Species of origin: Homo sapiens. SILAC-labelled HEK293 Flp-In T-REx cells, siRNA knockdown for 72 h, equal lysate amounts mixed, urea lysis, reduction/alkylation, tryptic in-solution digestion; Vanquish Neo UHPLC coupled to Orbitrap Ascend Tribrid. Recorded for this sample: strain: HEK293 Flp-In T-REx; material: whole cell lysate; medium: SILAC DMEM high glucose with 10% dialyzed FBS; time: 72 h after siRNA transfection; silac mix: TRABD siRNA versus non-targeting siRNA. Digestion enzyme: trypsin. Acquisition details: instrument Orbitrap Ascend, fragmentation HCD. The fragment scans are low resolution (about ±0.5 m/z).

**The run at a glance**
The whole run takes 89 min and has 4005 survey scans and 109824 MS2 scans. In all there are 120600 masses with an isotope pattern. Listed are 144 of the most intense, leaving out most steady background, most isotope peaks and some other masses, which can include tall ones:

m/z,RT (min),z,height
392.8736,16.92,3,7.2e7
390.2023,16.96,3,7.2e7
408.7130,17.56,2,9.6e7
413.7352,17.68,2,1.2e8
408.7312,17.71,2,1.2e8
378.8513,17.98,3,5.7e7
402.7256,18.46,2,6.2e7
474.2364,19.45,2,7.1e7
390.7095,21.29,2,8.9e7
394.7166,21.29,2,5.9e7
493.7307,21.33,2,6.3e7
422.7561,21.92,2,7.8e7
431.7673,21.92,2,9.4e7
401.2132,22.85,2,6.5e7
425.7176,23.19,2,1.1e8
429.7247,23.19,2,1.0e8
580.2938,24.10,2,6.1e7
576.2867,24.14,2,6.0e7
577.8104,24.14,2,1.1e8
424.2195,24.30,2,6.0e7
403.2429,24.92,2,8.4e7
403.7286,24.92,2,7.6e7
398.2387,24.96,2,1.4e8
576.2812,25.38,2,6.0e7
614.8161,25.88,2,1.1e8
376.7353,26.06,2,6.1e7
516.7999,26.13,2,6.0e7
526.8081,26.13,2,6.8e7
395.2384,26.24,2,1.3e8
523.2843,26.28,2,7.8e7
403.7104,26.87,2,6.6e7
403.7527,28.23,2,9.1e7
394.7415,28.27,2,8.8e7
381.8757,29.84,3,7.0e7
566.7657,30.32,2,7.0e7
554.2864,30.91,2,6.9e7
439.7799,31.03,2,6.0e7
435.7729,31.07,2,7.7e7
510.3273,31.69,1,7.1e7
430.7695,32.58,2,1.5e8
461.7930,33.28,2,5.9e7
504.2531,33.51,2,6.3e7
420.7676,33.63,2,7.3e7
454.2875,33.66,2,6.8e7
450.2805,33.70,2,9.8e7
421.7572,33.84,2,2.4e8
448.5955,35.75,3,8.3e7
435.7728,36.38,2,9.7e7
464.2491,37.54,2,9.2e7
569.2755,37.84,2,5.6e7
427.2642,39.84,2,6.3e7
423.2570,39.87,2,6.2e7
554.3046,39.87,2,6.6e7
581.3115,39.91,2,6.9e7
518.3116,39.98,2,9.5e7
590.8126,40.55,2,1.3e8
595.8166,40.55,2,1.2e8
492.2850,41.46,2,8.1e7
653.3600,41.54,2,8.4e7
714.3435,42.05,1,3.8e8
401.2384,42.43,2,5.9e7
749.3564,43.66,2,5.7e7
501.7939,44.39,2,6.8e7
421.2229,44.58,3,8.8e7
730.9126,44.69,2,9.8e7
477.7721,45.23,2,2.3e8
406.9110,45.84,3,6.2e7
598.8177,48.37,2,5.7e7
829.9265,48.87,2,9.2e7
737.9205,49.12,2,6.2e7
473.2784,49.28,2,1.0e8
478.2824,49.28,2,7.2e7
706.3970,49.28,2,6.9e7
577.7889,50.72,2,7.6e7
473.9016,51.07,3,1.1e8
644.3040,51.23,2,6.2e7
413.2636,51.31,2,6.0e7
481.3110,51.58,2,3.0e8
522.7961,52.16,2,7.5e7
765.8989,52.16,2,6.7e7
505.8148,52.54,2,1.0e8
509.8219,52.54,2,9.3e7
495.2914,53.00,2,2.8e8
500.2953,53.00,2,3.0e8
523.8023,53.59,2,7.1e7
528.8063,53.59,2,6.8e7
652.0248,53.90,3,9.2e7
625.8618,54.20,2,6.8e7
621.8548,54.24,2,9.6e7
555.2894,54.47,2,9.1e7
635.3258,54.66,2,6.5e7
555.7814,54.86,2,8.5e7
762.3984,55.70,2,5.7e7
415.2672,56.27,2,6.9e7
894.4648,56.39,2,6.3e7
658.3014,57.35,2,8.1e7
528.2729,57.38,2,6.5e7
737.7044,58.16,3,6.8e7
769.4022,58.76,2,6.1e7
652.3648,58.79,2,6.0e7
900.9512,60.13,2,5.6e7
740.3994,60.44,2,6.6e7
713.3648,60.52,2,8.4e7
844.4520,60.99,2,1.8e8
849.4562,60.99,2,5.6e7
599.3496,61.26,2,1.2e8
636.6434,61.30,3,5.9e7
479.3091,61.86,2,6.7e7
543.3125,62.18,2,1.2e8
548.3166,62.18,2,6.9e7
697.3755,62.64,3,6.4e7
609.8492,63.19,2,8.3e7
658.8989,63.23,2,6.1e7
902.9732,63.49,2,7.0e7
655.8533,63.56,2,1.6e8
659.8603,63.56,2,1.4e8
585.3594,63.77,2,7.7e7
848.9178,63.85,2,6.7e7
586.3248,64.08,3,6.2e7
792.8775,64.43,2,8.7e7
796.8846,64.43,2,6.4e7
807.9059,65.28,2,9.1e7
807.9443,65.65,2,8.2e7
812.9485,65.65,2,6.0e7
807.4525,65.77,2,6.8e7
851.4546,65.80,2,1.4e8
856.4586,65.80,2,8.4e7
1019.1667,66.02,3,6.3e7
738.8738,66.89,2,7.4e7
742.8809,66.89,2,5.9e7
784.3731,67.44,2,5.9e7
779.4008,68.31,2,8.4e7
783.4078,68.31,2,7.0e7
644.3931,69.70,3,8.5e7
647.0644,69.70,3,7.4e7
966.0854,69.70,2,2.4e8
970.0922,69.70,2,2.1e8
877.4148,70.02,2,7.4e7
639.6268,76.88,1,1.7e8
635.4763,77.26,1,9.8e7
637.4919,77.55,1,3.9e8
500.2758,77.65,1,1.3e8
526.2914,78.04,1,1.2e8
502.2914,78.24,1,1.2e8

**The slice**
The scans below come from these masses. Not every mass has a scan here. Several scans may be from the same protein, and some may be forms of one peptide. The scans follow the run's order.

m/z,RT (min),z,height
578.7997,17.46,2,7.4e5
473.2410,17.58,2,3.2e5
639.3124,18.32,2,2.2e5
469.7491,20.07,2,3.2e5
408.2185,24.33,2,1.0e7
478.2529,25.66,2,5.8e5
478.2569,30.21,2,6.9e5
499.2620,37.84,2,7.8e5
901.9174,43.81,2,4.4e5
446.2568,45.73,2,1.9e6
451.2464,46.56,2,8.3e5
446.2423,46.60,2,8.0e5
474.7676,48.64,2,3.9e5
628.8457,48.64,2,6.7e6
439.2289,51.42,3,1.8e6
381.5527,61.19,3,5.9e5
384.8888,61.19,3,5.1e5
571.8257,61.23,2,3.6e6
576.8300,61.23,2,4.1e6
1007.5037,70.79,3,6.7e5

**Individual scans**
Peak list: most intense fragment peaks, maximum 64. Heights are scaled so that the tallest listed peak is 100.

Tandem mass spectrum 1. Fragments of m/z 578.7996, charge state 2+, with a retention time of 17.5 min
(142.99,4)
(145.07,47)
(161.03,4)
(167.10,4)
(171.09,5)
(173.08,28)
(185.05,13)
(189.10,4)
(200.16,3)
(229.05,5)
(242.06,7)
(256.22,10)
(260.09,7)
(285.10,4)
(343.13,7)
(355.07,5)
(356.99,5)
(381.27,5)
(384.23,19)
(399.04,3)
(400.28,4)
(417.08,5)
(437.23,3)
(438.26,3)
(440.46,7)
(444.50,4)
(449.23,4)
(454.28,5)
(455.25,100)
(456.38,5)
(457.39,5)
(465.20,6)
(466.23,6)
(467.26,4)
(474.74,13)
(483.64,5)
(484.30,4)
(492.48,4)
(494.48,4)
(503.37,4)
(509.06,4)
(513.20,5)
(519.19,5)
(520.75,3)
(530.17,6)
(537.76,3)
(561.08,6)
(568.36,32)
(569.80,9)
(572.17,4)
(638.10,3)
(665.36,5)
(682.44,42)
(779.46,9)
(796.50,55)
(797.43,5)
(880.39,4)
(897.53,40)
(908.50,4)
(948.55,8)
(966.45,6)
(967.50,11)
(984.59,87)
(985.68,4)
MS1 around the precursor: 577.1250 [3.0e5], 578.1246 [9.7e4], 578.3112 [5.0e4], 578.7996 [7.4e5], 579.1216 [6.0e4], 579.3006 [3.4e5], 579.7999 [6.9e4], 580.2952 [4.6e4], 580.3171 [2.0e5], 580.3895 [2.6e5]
Call: TASTNNIAQAR[Label:13C(6)15N(4)]
Probability: 99%
Could also be: none close
Source protein: Guanine nucleotide-binding protein G(I)/G(S)/G(O) subunit gamma-12 (GNG12, Q9UBI6)
Peak assignments: a2 (145.07), y1-H2O (167.10), b2 (173.08), y1 (185.05), b3-H2O (242.06), y2 (256.22), b3 (260.09), b4-H2O (343.13), y3 (384.23), y4-H2O (437.23), y8++ (449.23), y4 (455.25), y4 iso1 (456.38), y5 (568.36), prec-H2O++ (569.80), b6-NH3 (572.17), y6-NH3 (665.36), y6 (682.44), y7-NH3 (779.46), y7 (796.50), y7 iso1 (797.43), y8 (897.53), y9-H2O (966.45), y9-NH3 (967.50), y9 (984.59), y9 iso1 (985.68)

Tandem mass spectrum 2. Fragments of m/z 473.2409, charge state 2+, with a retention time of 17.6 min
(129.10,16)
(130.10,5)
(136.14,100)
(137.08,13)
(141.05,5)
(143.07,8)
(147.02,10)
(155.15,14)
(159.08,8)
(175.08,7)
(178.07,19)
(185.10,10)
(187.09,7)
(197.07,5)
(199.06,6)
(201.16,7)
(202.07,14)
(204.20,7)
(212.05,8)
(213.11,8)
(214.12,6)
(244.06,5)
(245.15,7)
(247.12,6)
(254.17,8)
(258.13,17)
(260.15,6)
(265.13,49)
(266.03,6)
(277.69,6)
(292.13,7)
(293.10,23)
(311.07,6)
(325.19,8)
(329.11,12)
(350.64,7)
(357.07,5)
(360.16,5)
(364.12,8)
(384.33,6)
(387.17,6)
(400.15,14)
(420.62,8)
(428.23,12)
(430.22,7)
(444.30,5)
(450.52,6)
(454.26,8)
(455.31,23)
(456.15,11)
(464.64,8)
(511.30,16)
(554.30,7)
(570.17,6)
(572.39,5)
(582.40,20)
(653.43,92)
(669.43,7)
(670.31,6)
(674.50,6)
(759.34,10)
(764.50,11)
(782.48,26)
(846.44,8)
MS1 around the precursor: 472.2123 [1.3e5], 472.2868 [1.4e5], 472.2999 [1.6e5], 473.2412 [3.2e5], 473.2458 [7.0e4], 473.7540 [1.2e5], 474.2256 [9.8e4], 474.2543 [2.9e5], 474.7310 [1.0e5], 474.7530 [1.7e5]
Call: YEAAGEAVK[Label:13C(6)15N(2)]
Probability: 99%
Could also be: none close
Source protein: NF-kappa-B-repressing factor (NKRF, O15226)
Peak assignments: y1 (155.15), y2 (254.17), a2 (265.13), b2 (293.10), y3 (325.19), b3 (364.12), y4 (454.26), y5 (511.30), y6 (582.40), y7 (653.43), y8 (782.48)

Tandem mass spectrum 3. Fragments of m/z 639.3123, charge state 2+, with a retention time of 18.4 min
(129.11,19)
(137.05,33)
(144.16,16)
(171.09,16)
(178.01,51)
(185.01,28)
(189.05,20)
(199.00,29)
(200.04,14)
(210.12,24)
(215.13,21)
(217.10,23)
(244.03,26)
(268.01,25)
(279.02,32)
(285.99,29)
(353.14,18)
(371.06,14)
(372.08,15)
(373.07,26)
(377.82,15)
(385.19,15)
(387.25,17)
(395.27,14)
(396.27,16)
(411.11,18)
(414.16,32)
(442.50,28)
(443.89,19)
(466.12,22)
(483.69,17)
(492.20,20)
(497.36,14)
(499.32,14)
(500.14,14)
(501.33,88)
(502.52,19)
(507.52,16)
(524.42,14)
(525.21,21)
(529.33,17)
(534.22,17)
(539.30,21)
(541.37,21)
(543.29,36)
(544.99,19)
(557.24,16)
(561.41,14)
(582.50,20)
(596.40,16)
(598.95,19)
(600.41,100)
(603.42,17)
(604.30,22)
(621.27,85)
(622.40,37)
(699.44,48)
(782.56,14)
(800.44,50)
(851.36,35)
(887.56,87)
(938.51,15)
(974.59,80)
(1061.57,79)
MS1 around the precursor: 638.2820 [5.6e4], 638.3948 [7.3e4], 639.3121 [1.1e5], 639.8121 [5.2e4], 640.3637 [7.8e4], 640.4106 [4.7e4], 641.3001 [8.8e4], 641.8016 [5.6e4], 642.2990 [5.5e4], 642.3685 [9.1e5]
Call: DTSSSTVVSTQR[Label:13C(6)15N(4)]
Probability: 99%
Could also be: none close
Source protein: Cytotoxic granule associated RNA binding protein TIA1 (TIA1, P31483)
Peak assignments: y1 (185.01), a2 (189.05), b2-H2O (199.00), b2 (217.10), b4-H2O (373.07), y3-H2O (396.27), y3 (414.16), y4 (501.33), y4 iso1 (502.52), y5 (600.41), y6 (699.44), y7 (800.44), y8 (887.56), y9 (974.59), y10 (1061.57)

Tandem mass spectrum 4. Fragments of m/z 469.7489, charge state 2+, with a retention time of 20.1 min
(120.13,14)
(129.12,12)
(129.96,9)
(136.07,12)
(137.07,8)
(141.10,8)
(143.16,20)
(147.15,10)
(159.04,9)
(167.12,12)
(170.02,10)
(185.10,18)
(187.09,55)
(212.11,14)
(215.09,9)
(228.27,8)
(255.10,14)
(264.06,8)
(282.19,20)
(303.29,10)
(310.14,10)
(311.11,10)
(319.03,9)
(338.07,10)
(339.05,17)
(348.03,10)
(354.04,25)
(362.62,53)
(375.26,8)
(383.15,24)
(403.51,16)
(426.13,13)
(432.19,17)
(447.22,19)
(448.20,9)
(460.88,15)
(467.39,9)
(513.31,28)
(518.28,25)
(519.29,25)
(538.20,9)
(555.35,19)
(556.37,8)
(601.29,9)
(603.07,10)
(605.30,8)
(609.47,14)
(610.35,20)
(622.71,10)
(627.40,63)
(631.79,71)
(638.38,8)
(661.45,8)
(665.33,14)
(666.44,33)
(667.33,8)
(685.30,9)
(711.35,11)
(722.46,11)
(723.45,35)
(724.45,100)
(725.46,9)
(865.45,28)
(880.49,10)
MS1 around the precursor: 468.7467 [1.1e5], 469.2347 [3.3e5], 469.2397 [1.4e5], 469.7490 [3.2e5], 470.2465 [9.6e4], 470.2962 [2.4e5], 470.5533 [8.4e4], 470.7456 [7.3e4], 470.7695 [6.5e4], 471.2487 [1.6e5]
Call: DVPNSQLR[Label:13C(6)15N(4)]
Probability: 99%
Could also be: none close
Source protein: YTH domain-containing family protein 2 (YTHDF2, Q9Y5A9)
Peak assignments: y1-H2O (167.12), y1 (185.10), a2 (187.09), b2 (215.09), y6++ (362.62), prec-H2O++ (460.88), y4 or b5 (513.31), y5-NH3 (610.35), y5 (627.40), y6 (724.45), y6 iso1 (725.46)

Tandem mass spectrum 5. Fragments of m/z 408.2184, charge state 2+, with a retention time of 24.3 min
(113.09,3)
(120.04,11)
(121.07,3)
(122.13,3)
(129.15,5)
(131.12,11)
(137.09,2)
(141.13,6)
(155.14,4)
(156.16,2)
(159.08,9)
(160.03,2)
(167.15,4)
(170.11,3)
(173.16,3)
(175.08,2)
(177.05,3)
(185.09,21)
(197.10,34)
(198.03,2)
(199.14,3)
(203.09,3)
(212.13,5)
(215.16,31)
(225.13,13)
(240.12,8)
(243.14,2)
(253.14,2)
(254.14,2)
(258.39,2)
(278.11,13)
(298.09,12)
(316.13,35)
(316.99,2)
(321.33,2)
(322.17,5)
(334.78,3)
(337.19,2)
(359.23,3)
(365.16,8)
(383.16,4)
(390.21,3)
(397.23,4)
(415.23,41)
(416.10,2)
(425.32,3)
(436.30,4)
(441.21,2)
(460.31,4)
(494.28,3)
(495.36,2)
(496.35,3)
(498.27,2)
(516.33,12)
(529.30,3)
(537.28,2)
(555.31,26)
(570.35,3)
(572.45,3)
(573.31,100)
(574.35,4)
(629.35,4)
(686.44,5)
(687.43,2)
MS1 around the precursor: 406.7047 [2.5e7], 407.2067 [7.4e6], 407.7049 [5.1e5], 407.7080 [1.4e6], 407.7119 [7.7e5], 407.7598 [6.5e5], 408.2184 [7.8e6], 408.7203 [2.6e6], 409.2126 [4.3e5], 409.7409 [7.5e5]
Call: ELGTVMR[Label:13C(6)15N(4)]
Probability: 99%
Could also be: none close
Source protein: Calmodulin-1 (CALM1, P0DP23) (or a close relative)
Peak assignments: y1-H2O (167.15), y1 (185.09), a2 (215.16), b2-H2O (225.13), b2 (243.14), y5-H2O++ (278.11), y2-H2O (298.09), y2 (316.13), b4-H2O (383.16), y3-H2O (397.23), y3 (415.23), y3 iso1 (416.10), y4 (516.33), y5-H2O (555.31), y5 (573.31), y5 iso1 (574.35), y6 (686.44), y6 iso1 (687.43)

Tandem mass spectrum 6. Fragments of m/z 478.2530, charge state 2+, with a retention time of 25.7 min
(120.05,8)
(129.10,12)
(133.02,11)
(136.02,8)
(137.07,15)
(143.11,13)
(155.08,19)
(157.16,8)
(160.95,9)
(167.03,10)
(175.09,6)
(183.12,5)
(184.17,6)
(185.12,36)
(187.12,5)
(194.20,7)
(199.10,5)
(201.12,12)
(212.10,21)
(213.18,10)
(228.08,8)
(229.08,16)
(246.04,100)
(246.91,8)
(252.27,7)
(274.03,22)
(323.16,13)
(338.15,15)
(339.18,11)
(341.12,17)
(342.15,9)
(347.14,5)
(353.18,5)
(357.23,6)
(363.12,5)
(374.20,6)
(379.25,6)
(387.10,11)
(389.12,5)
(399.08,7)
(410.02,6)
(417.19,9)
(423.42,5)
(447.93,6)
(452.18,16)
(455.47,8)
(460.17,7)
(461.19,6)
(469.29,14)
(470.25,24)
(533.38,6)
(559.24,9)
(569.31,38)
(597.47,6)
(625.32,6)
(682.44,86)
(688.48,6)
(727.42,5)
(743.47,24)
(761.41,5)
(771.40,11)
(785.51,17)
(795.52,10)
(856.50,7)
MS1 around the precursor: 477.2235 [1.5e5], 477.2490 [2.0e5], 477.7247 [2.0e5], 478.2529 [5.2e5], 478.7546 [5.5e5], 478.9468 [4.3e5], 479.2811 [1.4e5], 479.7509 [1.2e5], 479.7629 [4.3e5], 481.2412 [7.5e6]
Call: C[Carbamidomethyl]IIVEEGK[Label:13C(6)15N(2)]
Probability: 99%
Could also be: none close
Source protein: Destrin (DSTN, P60981)
Peak assignments: a1 (133.02), y1-H2O (137.07), y1 (155.08), y2 (212.10), a2 (246.04), b2 (274.03), y3-H2O (323.16), y3 (341.12), b3 (387.10), y4-H2O (452.18), prec-H2O++ (469.29), y4 (470.25), y5 (569.31), y6 (682.44), y7 (795.52)

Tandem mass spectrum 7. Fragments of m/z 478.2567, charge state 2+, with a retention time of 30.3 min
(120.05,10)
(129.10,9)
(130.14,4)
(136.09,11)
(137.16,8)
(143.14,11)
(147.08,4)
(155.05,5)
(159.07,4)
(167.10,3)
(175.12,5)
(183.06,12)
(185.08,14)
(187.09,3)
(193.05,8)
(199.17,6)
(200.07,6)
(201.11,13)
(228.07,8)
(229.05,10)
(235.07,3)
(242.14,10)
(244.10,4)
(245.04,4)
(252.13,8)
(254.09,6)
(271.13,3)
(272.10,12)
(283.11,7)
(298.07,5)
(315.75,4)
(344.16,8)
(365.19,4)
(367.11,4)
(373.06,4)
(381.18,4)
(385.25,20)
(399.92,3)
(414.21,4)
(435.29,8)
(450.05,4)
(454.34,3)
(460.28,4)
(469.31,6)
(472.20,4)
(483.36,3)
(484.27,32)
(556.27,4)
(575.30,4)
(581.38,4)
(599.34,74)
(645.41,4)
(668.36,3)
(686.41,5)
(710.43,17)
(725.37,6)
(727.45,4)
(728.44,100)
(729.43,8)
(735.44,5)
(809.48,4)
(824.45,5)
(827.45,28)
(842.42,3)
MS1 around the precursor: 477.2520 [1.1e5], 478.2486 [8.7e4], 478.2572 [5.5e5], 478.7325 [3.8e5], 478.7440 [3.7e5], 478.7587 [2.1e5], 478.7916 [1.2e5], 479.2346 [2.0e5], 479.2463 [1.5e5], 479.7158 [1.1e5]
Call: GAVEDVISR[Label:13C(6)15N(4)]
Probability: 99%
Could also be: none close
Source protein: NF-kappa-B-repressing factor (NKRF, O15226)
Peak assignments: b2 (129.10), y1-H2O (167.10), y1 (185.08), b3 (228.07), y2 (272.10), y3 (385.25), y7++ (414.21), b5 (472.20), y4 (484.27), y5-H2O (581.38), y5 (599.34), y6-H2O (710.43), y6 (728.44), y6 iso1 (729.43), y7-H2O (809.48), y7 (827.45)

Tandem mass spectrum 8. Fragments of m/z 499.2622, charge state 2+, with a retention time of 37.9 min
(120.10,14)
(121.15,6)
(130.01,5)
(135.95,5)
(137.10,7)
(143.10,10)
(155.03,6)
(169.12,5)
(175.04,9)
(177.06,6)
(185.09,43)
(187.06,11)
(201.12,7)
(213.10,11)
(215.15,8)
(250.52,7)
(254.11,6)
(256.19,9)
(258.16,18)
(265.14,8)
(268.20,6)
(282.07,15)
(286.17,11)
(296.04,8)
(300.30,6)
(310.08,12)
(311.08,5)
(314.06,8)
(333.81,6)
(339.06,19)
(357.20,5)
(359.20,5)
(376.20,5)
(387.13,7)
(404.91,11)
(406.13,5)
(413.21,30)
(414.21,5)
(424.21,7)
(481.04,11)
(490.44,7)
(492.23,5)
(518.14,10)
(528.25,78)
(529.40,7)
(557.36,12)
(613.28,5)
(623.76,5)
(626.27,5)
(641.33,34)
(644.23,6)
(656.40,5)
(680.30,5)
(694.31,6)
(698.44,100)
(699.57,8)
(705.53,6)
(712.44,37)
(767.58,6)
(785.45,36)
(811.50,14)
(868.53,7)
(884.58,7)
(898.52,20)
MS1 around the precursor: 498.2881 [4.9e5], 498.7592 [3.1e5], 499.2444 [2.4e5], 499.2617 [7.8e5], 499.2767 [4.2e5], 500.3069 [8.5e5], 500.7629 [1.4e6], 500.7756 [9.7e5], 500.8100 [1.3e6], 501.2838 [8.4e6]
Call: EGLGLDVER[Label:13C(6)15N(4)]
Probability: 99%
Could also be: none close
Source protein: NF-kappa-B-repressing factor (NKRF, O15226)
Peak assignments: b2-H2O (169.12), y1 (185.09), b2 (187.06), b3-H2O (282.07), y2 (314.06), b4-H2O (339.06), b4 (357.20), y3 (413.21), y3 iso1 (414.21), y4 (528.25), y4 iso1 (529.40), y5 (641.33), y6-H2O (680.30), y6 (698.44), y6 iso1 (699.57), y7 (811.50), y8 (868.53)

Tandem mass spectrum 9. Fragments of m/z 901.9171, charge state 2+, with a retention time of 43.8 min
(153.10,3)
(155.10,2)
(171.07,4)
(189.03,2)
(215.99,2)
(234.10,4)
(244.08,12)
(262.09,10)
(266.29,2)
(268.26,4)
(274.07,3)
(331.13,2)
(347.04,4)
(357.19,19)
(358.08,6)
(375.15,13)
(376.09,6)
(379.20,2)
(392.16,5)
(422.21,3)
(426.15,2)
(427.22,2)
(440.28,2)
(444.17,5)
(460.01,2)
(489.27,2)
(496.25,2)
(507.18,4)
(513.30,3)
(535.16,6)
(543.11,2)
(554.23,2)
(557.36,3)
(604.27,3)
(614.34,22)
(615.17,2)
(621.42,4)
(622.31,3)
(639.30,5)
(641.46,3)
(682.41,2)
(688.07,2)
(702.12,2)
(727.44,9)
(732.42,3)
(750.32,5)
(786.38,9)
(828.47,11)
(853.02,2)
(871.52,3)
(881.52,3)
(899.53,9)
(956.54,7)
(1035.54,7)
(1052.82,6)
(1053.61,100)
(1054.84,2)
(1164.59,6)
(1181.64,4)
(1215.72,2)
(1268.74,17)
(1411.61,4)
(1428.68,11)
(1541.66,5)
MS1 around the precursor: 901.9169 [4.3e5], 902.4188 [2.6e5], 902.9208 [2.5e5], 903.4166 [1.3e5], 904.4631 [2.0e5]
Call: C[Carbamidomethyl]TLC[Carbamidomethyl]SQPGATIGC[Carbamidomethyl]EIK[Label:13C(6)15N(2)]
Probability: 99%
Could also be: none close
Source protein: PHD finger protein 6 (PHF6, Q8IWS0)
Peak assignments: y1 (155.10), a2 (234.10), b2-H2O (244.08), b2 (262.09), y2 (268.26), b3-H2O (357.19), b3-H2O iso1 (358.08), b3 (375.15), y3-H2O (379.20), a4 (507.18), b4 (535.16), y4 (557.36), b5-H2O (604.27), y5 (614.34), y5 iso1 (615.17), y6 (727.44), b6-H2O (732.42), b6 (750.32), y7 (828.47), y8-H2O (881.52), y8 (899.53), y9 (956.54), y10-H2O (1035.54), y10 (1053.61), y11-NH3 (1164.59), y11 (1181.64), y12 (1268.74), y13-NH3 (1411.61), y13 (1428.68)

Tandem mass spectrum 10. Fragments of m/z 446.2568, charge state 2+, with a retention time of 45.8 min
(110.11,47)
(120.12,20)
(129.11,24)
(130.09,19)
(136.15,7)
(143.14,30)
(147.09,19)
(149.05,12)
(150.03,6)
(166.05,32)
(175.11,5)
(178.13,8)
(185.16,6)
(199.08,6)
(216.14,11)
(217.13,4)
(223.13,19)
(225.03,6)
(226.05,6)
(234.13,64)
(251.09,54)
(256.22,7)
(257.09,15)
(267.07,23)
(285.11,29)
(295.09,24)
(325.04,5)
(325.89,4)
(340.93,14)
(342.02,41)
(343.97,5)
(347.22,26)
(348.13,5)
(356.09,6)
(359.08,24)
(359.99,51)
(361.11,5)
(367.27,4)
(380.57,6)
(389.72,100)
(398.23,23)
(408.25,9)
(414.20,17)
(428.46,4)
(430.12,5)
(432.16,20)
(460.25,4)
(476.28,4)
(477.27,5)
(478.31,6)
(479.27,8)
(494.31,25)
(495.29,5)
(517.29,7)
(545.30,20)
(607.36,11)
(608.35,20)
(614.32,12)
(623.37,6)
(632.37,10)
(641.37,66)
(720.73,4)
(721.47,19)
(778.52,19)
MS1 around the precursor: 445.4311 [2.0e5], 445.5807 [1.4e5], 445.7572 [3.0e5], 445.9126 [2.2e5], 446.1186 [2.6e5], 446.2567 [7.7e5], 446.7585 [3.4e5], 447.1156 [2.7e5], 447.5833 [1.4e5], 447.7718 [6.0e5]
Call: IHFFLSK
Probability: 99%
Could also be: none close
Source protein: Protein DEK (DEK, P35659)
Peak assignments: H immonium (110.11), F immonium (120.12), y1-H2O (129.11), y1 (147.09), y2-H2O (216.14), a2 (223.13), y2 (234.13), b2 (251.09), y3 (347.22), y6++ (389.72), b3 (398.23), y4-H2O (476.28), y4-NH3 (477.27), y4 (494.31), y4 iso1 (495.29), a4 (517.29), b4 (545.30), y5-H2O (623.37), y5 (641.37), y6 (778.52)

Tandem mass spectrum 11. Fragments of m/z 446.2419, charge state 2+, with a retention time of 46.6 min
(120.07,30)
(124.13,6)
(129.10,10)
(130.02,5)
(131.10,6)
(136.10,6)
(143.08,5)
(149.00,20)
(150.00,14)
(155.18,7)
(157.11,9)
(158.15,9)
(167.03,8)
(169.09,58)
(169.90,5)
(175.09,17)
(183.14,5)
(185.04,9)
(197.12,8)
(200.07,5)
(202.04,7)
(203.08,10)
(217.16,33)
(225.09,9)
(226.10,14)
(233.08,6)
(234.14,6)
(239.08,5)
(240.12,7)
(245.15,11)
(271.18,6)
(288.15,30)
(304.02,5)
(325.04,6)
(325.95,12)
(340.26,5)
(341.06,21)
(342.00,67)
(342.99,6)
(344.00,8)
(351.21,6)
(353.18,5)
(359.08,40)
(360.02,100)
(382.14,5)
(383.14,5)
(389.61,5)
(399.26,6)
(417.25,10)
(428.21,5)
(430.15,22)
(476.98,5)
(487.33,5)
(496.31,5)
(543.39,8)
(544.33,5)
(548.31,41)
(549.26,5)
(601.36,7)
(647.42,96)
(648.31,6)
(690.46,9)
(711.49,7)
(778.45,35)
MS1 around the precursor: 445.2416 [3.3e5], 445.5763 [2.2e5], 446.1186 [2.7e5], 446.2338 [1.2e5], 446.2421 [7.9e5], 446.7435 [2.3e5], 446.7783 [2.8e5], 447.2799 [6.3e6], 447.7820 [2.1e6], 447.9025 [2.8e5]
Call: LMVMEIR
Probability: 99%
Could also be: none close
Source protein: Proteasome activator complex subunit 1 (PSME1, Q06323)
Peak assignments: y1-H2O (157.11), y1 (175.09), a2 (217.16), b2 (245.15), y2-NH3 (271.18), y2 (288.15), y3-H2O (399.26), y3 (417.25), y4 (548.31), y4 iso1 (549.26), y5 (647.42), y5 iso1 (648.31), y6 (778.45)

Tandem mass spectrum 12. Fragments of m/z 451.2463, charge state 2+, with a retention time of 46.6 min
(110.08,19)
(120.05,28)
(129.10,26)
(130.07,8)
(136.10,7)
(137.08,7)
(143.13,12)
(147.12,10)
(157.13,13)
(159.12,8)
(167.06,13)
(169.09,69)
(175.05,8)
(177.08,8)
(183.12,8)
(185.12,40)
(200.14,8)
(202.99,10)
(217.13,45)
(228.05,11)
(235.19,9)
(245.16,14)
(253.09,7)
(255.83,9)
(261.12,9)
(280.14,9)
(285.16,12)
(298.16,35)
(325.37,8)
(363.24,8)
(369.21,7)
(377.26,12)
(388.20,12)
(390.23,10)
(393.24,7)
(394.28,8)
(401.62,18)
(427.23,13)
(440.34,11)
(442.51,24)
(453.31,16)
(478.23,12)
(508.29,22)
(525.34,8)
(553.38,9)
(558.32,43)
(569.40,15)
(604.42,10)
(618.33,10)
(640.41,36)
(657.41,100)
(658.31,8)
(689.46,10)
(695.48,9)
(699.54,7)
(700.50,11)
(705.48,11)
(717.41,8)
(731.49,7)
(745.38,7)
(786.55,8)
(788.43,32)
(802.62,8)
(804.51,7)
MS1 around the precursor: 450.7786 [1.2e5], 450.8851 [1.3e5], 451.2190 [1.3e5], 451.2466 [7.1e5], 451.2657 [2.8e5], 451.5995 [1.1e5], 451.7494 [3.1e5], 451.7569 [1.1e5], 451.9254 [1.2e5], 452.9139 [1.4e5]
Against scan 11, this peptide measures about 10.01 Da heavier. Recurring here: that scan's b2. Shifted by that mass: that scan's y1 to 185.12, y2 to 298.16, y3 to 427.23, y4 to 558.32, y5 to 657.41.
Call: LMVMEIR[Label:13C(6)15N(4)]
Probability: 99%
Could also be: none close
Source protein: Proteasome activator complex subunit 1 (PSME1, Q06323)
Peak assignments: y1 (185.12), a2 (217.13), b2 (245.16), y2-H2O or y4++ (280.14), y2 (298.16), y3 (427.23), prec-H2O++ (442.51), y4 (558.32), b5 (604.42), y5 (657.41), y5 iso1 (658.31), b6 (717.41), y6 (788.43)

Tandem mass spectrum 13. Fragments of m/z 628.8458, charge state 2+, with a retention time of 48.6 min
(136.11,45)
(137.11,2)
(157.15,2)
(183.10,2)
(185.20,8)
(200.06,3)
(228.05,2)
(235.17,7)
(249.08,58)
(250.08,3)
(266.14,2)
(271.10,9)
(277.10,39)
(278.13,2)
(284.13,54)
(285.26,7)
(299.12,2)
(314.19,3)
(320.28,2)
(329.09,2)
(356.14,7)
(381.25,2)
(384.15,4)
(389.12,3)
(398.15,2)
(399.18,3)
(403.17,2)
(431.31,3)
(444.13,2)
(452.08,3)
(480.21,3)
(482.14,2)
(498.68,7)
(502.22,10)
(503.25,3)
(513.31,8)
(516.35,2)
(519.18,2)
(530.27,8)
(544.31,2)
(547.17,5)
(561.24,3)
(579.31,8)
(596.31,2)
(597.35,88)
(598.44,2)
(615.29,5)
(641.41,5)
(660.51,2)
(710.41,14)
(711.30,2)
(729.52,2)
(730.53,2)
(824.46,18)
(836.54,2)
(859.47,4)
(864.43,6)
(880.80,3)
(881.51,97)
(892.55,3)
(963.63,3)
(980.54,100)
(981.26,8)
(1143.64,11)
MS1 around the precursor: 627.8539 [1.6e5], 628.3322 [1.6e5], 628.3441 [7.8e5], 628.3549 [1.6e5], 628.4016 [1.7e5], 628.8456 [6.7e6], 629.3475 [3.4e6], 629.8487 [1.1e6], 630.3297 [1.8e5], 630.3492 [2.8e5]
Call: IYVGNLPTDVR[Label:13C(6)15N(4)]
Probability: 99%
Could also be: none close
Source protein: Serine/arginine-rich splicing factor 9 (SRSF9, Q13242)
Peak assignments: Y immonium (136.11), y1 (185.20), a2 (249.08), y2-H2O (266.14), b2 (277.10), y2 (284.13), y3-H2O (381.25), y3 (399.18), b5-NH3 (530.27), y5-H2O (579.31), y5 (597.35), y5 iso1 (598.44), b6 (660.51), y6 (710.41), y6 iso1 (711.30), y7 (824.46), y8-NH3 (864.43), y8 (881.51), y9 (980.54), y10 (1143.64)

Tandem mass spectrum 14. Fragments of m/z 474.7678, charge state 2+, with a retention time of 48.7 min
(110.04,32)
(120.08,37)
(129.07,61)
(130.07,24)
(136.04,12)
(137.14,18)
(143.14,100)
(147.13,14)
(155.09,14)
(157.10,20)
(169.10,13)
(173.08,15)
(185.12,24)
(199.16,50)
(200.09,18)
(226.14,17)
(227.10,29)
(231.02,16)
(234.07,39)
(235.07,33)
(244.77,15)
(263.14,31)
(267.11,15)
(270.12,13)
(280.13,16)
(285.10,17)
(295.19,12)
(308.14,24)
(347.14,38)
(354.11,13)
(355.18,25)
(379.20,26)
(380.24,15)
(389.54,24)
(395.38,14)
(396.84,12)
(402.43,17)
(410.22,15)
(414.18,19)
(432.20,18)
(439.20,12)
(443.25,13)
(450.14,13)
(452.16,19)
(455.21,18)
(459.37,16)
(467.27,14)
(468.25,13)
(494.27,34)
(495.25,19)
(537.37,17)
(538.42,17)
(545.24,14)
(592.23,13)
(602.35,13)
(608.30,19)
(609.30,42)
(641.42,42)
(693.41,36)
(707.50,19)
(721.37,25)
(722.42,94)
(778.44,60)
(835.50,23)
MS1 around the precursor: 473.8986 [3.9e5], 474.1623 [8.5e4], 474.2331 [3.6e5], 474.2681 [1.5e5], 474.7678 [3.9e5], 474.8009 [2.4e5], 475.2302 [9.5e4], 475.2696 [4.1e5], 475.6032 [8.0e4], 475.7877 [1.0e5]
Relative to scan 10, this peptide measures about 57.02 Da heavier. The peaks in common include that scan's y1, y2, y3, y4, y5 and y6. Shifted by that mass: scan 10's b2 to 308.14, b3 to 455.21, b4 to 602.35.
Call: [Carbamidomethyl]-IHFFLSK
Probability: 85%
Could also be: none close
Source protein: Protein DEK (DEK, P35659)
Peak assignments: H immonium (110.04), F immonium (120.08), y1-H2O (129.07), a1 (143.14), y1 (147.13), y2 (234.07), a2 (280.13), b2 (308.14), y3 (347.14), b3 (455.21), y4 (494.27), b4 (602.35), y5 (641.42), y6 (778.44)

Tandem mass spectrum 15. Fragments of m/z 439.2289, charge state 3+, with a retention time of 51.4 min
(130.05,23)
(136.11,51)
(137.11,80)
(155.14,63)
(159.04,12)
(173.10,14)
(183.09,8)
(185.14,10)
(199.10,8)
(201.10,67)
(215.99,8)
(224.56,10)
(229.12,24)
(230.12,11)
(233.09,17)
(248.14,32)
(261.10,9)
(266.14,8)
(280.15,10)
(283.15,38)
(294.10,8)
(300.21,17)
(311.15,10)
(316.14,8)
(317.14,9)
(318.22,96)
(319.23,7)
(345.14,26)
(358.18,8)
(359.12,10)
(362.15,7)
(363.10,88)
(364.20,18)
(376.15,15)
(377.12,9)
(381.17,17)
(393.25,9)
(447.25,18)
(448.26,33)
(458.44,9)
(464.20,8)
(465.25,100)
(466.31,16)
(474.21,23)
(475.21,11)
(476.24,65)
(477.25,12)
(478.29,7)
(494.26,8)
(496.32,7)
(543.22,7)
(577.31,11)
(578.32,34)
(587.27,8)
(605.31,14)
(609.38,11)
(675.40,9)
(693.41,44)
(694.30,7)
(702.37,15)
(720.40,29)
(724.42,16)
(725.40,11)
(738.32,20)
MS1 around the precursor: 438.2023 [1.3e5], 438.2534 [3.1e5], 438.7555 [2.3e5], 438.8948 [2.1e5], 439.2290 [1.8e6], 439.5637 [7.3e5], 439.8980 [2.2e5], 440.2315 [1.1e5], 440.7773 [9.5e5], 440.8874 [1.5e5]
Call: EK[Label:13C(6)15N(2)]DLEDLFYK[Label:13C(6)15N(2)]
Probability: 99%
Could also be: none close
Source protein: Serine/arginine-rich splicing factor 9 (SRSF9, Q13242)
Peak assignments: Y immonium (136.11), y1-H2O (137.11), y1 (155.14), y3++ (233.09), b2-H2O or b4++ (248.14), b2 (266.14), y2-H2O (300.21), y2 (318.22), b3 (381.17), y3-H2O (447.25), y3-NH3 (448.26), y3 (465.25), y3 iso1 (466.31), b4-H2O (476.24), b4 (494.26), y4 (578.32), b5-H2O (605.31), y5 (693.41), y5 iso1 (694.30), b6 (738.32)

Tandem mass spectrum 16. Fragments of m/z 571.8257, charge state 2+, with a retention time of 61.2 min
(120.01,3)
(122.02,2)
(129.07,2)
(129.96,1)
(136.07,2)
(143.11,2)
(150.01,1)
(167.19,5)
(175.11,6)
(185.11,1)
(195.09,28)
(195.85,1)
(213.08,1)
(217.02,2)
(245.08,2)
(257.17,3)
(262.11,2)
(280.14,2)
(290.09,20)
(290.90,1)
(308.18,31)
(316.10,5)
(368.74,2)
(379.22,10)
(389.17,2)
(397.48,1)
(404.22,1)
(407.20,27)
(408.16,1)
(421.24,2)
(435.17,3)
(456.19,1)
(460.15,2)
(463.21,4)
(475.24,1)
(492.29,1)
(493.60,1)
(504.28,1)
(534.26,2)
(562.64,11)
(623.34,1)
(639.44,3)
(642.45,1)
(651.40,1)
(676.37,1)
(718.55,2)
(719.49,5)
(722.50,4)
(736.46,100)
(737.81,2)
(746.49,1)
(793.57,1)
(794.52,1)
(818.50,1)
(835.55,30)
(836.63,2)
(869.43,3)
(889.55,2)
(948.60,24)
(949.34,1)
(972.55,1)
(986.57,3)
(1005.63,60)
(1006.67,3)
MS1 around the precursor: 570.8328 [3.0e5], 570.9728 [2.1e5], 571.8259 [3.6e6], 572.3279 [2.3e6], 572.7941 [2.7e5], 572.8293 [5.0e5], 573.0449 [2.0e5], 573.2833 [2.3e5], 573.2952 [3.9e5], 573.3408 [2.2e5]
Call: HGLVPFAFVR
Probability: 99%
Could also be: none close
Source protein: Serine/arginine-rich splicing factor 9 (SRSF9, Q13242)
Peak assignments: F immonium (120.01), a2 (167.19), y1 (175.11), b2 (195.09), y2-NH3 (257.17), a3 (280.14), b3-H2O (290.09), b3 (308.18), a4 (379.22), b4 (407.20), b4 iso1 (408.16), prec-H2O++ (562.64), y5 (639.44), y6-NH3 (719.49), b7 (722.50), y6 (736.46), y7 (835.55), y7 iso1 (836.63), b8 (869.43), y8 (948.60), y9 (1005.63), y9 iso1 (1006.67)

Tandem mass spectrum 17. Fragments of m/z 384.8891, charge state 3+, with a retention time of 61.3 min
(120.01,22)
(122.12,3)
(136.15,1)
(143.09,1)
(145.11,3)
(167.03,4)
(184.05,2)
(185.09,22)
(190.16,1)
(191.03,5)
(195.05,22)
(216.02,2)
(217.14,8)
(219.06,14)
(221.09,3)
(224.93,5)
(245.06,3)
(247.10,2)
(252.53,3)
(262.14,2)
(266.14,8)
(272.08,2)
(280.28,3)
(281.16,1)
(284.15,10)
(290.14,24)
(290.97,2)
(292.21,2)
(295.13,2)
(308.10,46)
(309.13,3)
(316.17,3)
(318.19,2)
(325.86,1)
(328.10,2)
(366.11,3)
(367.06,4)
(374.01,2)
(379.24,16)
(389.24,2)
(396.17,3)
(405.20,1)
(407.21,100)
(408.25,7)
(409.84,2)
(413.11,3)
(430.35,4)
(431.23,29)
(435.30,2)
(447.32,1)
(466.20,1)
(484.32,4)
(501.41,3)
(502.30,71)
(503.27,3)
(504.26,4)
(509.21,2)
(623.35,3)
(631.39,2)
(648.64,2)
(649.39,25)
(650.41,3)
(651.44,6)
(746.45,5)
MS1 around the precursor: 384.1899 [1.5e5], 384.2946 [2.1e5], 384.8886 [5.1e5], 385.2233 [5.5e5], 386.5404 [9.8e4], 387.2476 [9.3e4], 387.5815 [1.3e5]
Against scan 16, the neutral mass is about 10.01 Da heavier. The peaks in common include that scan's b2, b3 and b4. Moved by the same mass: that scan's y1 to 185.09, y5 to 649.39, y6 to 746.45.
Call: HGLVPFAFVR[Label:13C(6)15N(4)]
Probability: 99%
Could also be: none close
Source protein: Serine/arginine-rich splicing factor 9 (SRSF9, Q13242)
Peak assignments: F immonium (120.01), y1 (185.09), b2 (195.05), y2-H2O (266.14), y2 (284.15), b3-H2O (290.14), b3 (308.10), b4-H2O (389.24), b4 (407.21), b4 iso1 (408.25), y3 (431.23), y4 (502.30), y4 iso1 (503.27), b5 (504.26), y5 (649.39), y5 iso1 (650.41), b6 (651.44), y6 (746.45)

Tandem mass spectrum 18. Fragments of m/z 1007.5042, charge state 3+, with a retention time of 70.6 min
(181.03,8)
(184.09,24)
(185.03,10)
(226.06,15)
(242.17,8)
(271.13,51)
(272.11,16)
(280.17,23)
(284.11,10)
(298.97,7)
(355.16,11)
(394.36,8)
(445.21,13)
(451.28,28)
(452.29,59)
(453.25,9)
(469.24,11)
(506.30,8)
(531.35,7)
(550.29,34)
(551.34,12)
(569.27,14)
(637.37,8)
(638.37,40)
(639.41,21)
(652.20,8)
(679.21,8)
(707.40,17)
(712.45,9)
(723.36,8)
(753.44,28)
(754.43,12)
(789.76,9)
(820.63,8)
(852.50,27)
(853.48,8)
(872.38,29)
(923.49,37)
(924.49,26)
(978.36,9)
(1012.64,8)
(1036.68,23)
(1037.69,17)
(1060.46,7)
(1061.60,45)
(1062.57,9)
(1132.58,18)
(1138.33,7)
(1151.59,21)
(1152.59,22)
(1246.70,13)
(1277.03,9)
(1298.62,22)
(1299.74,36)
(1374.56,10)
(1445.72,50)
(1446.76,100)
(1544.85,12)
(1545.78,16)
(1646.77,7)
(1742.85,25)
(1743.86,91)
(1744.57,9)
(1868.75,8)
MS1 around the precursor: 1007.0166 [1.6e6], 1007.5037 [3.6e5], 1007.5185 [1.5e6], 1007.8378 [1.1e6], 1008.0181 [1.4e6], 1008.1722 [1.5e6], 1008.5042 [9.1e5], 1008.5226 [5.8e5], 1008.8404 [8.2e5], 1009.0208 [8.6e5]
Call: LGLALNYSVFYYEIQNAPEQAC[Carbamidomethyl]HLAK[Label:13C(6)15N(2)]
Probability: 90%
Could also be: none close
Source protein: 14-3-3 protein gamma (YWHAG, P61981)
Peak assignments: y2 (226.06), b3 (284.11), b4 (355.16), y9++ (531.35), y6 (707.40), y17-H2O++ (1036.68), b10-H2O (1060.46), y9 (1061.60), y9 iso1 (1062.57), y10 (1132.58), y19++ (1138.33), y11 (1246.70), y21++ (1277.03), y12 (1374.56), b14 (1646.77)

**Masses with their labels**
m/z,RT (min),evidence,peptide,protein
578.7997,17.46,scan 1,TASTNNIAQAR[Label:13C(6)15N(4)],GNG12
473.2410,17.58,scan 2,YEAAGEAVK[Label:13C(6)15N(2)],NKRF
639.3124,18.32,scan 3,DTSSSTVVSTQR[Label:13C(6)15N(4)],TIA1
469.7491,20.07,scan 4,DVPNSQLR[Label:13C(6)15N(4)],YTHDF2
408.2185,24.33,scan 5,ELGTVMR[Label:13C(6)15N(4)],CALM1 (or a close relative)
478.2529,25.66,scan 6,C[Carbamidomethyl]IIVEEGK[Label:13C(6)15N(2)],DSTN
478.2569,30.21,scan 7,GAVEDVISR[Label:13C(6)15N(4)],NKRF
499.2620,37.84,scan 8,EGLGLDVER[Label:13C(6)15N(4)],NKRF
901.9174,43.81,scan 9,C[Carbamidomethyl]TLC[Carbamidomethyl]SQPGATIGC[Carbamidomethyl]EIK[Label:13C(6)15N(2)],PHF6
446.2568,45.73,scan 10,IHFFLSK,DEK
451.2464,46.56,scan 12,LMVMEIR[Label:13C(6)15N(4)],PSME1
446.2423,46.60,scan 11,LMVMEIR,PSME1
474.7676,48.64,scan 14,[Carbamidomethyl]-IHFFLSK,DEK
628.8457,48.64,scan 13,IYVGNLPTDVR[Label:13C(6)15N(4)],SRSF9
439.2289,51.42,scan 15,EK[Label:13C(6)15N(2)]DLEDLFYK[Label:13C(6)15N(2)],SRSF9
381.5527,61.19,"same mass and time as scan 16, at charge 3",HGLVPFAFVR,SRSF9
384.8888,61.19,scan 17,HGLVPFAFVR[Label:13C(6)15N(4)],SRSF9
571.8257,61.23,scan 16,HGLVPFAFVR,SRSF9
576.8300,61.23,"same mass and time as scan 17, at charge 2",HGLVPFAFVR[Label:13C(6)15N(4)],SRSF9
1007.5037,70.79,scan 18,LGLALNYSVFYYEIQNAPEQAC[Carbamidomethyl]HLAK[Label:13C(6)15N(2)],YWHAG

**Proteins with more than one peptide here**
- Scans 2, 7 and 8: 3 peptides of NF-kappa-B-repressing factor (NKRF, O15226). These scans cover residues 501-509, 525-533 and 589-597 of its 690 residues.
- Scans 13, 15, 16 and 17: 3 peptides of Serine/arginine-rich splicing factor 9 (SRSF9, Q13242). These scans cover residues 16-36 and 49-58 of its 221 residues.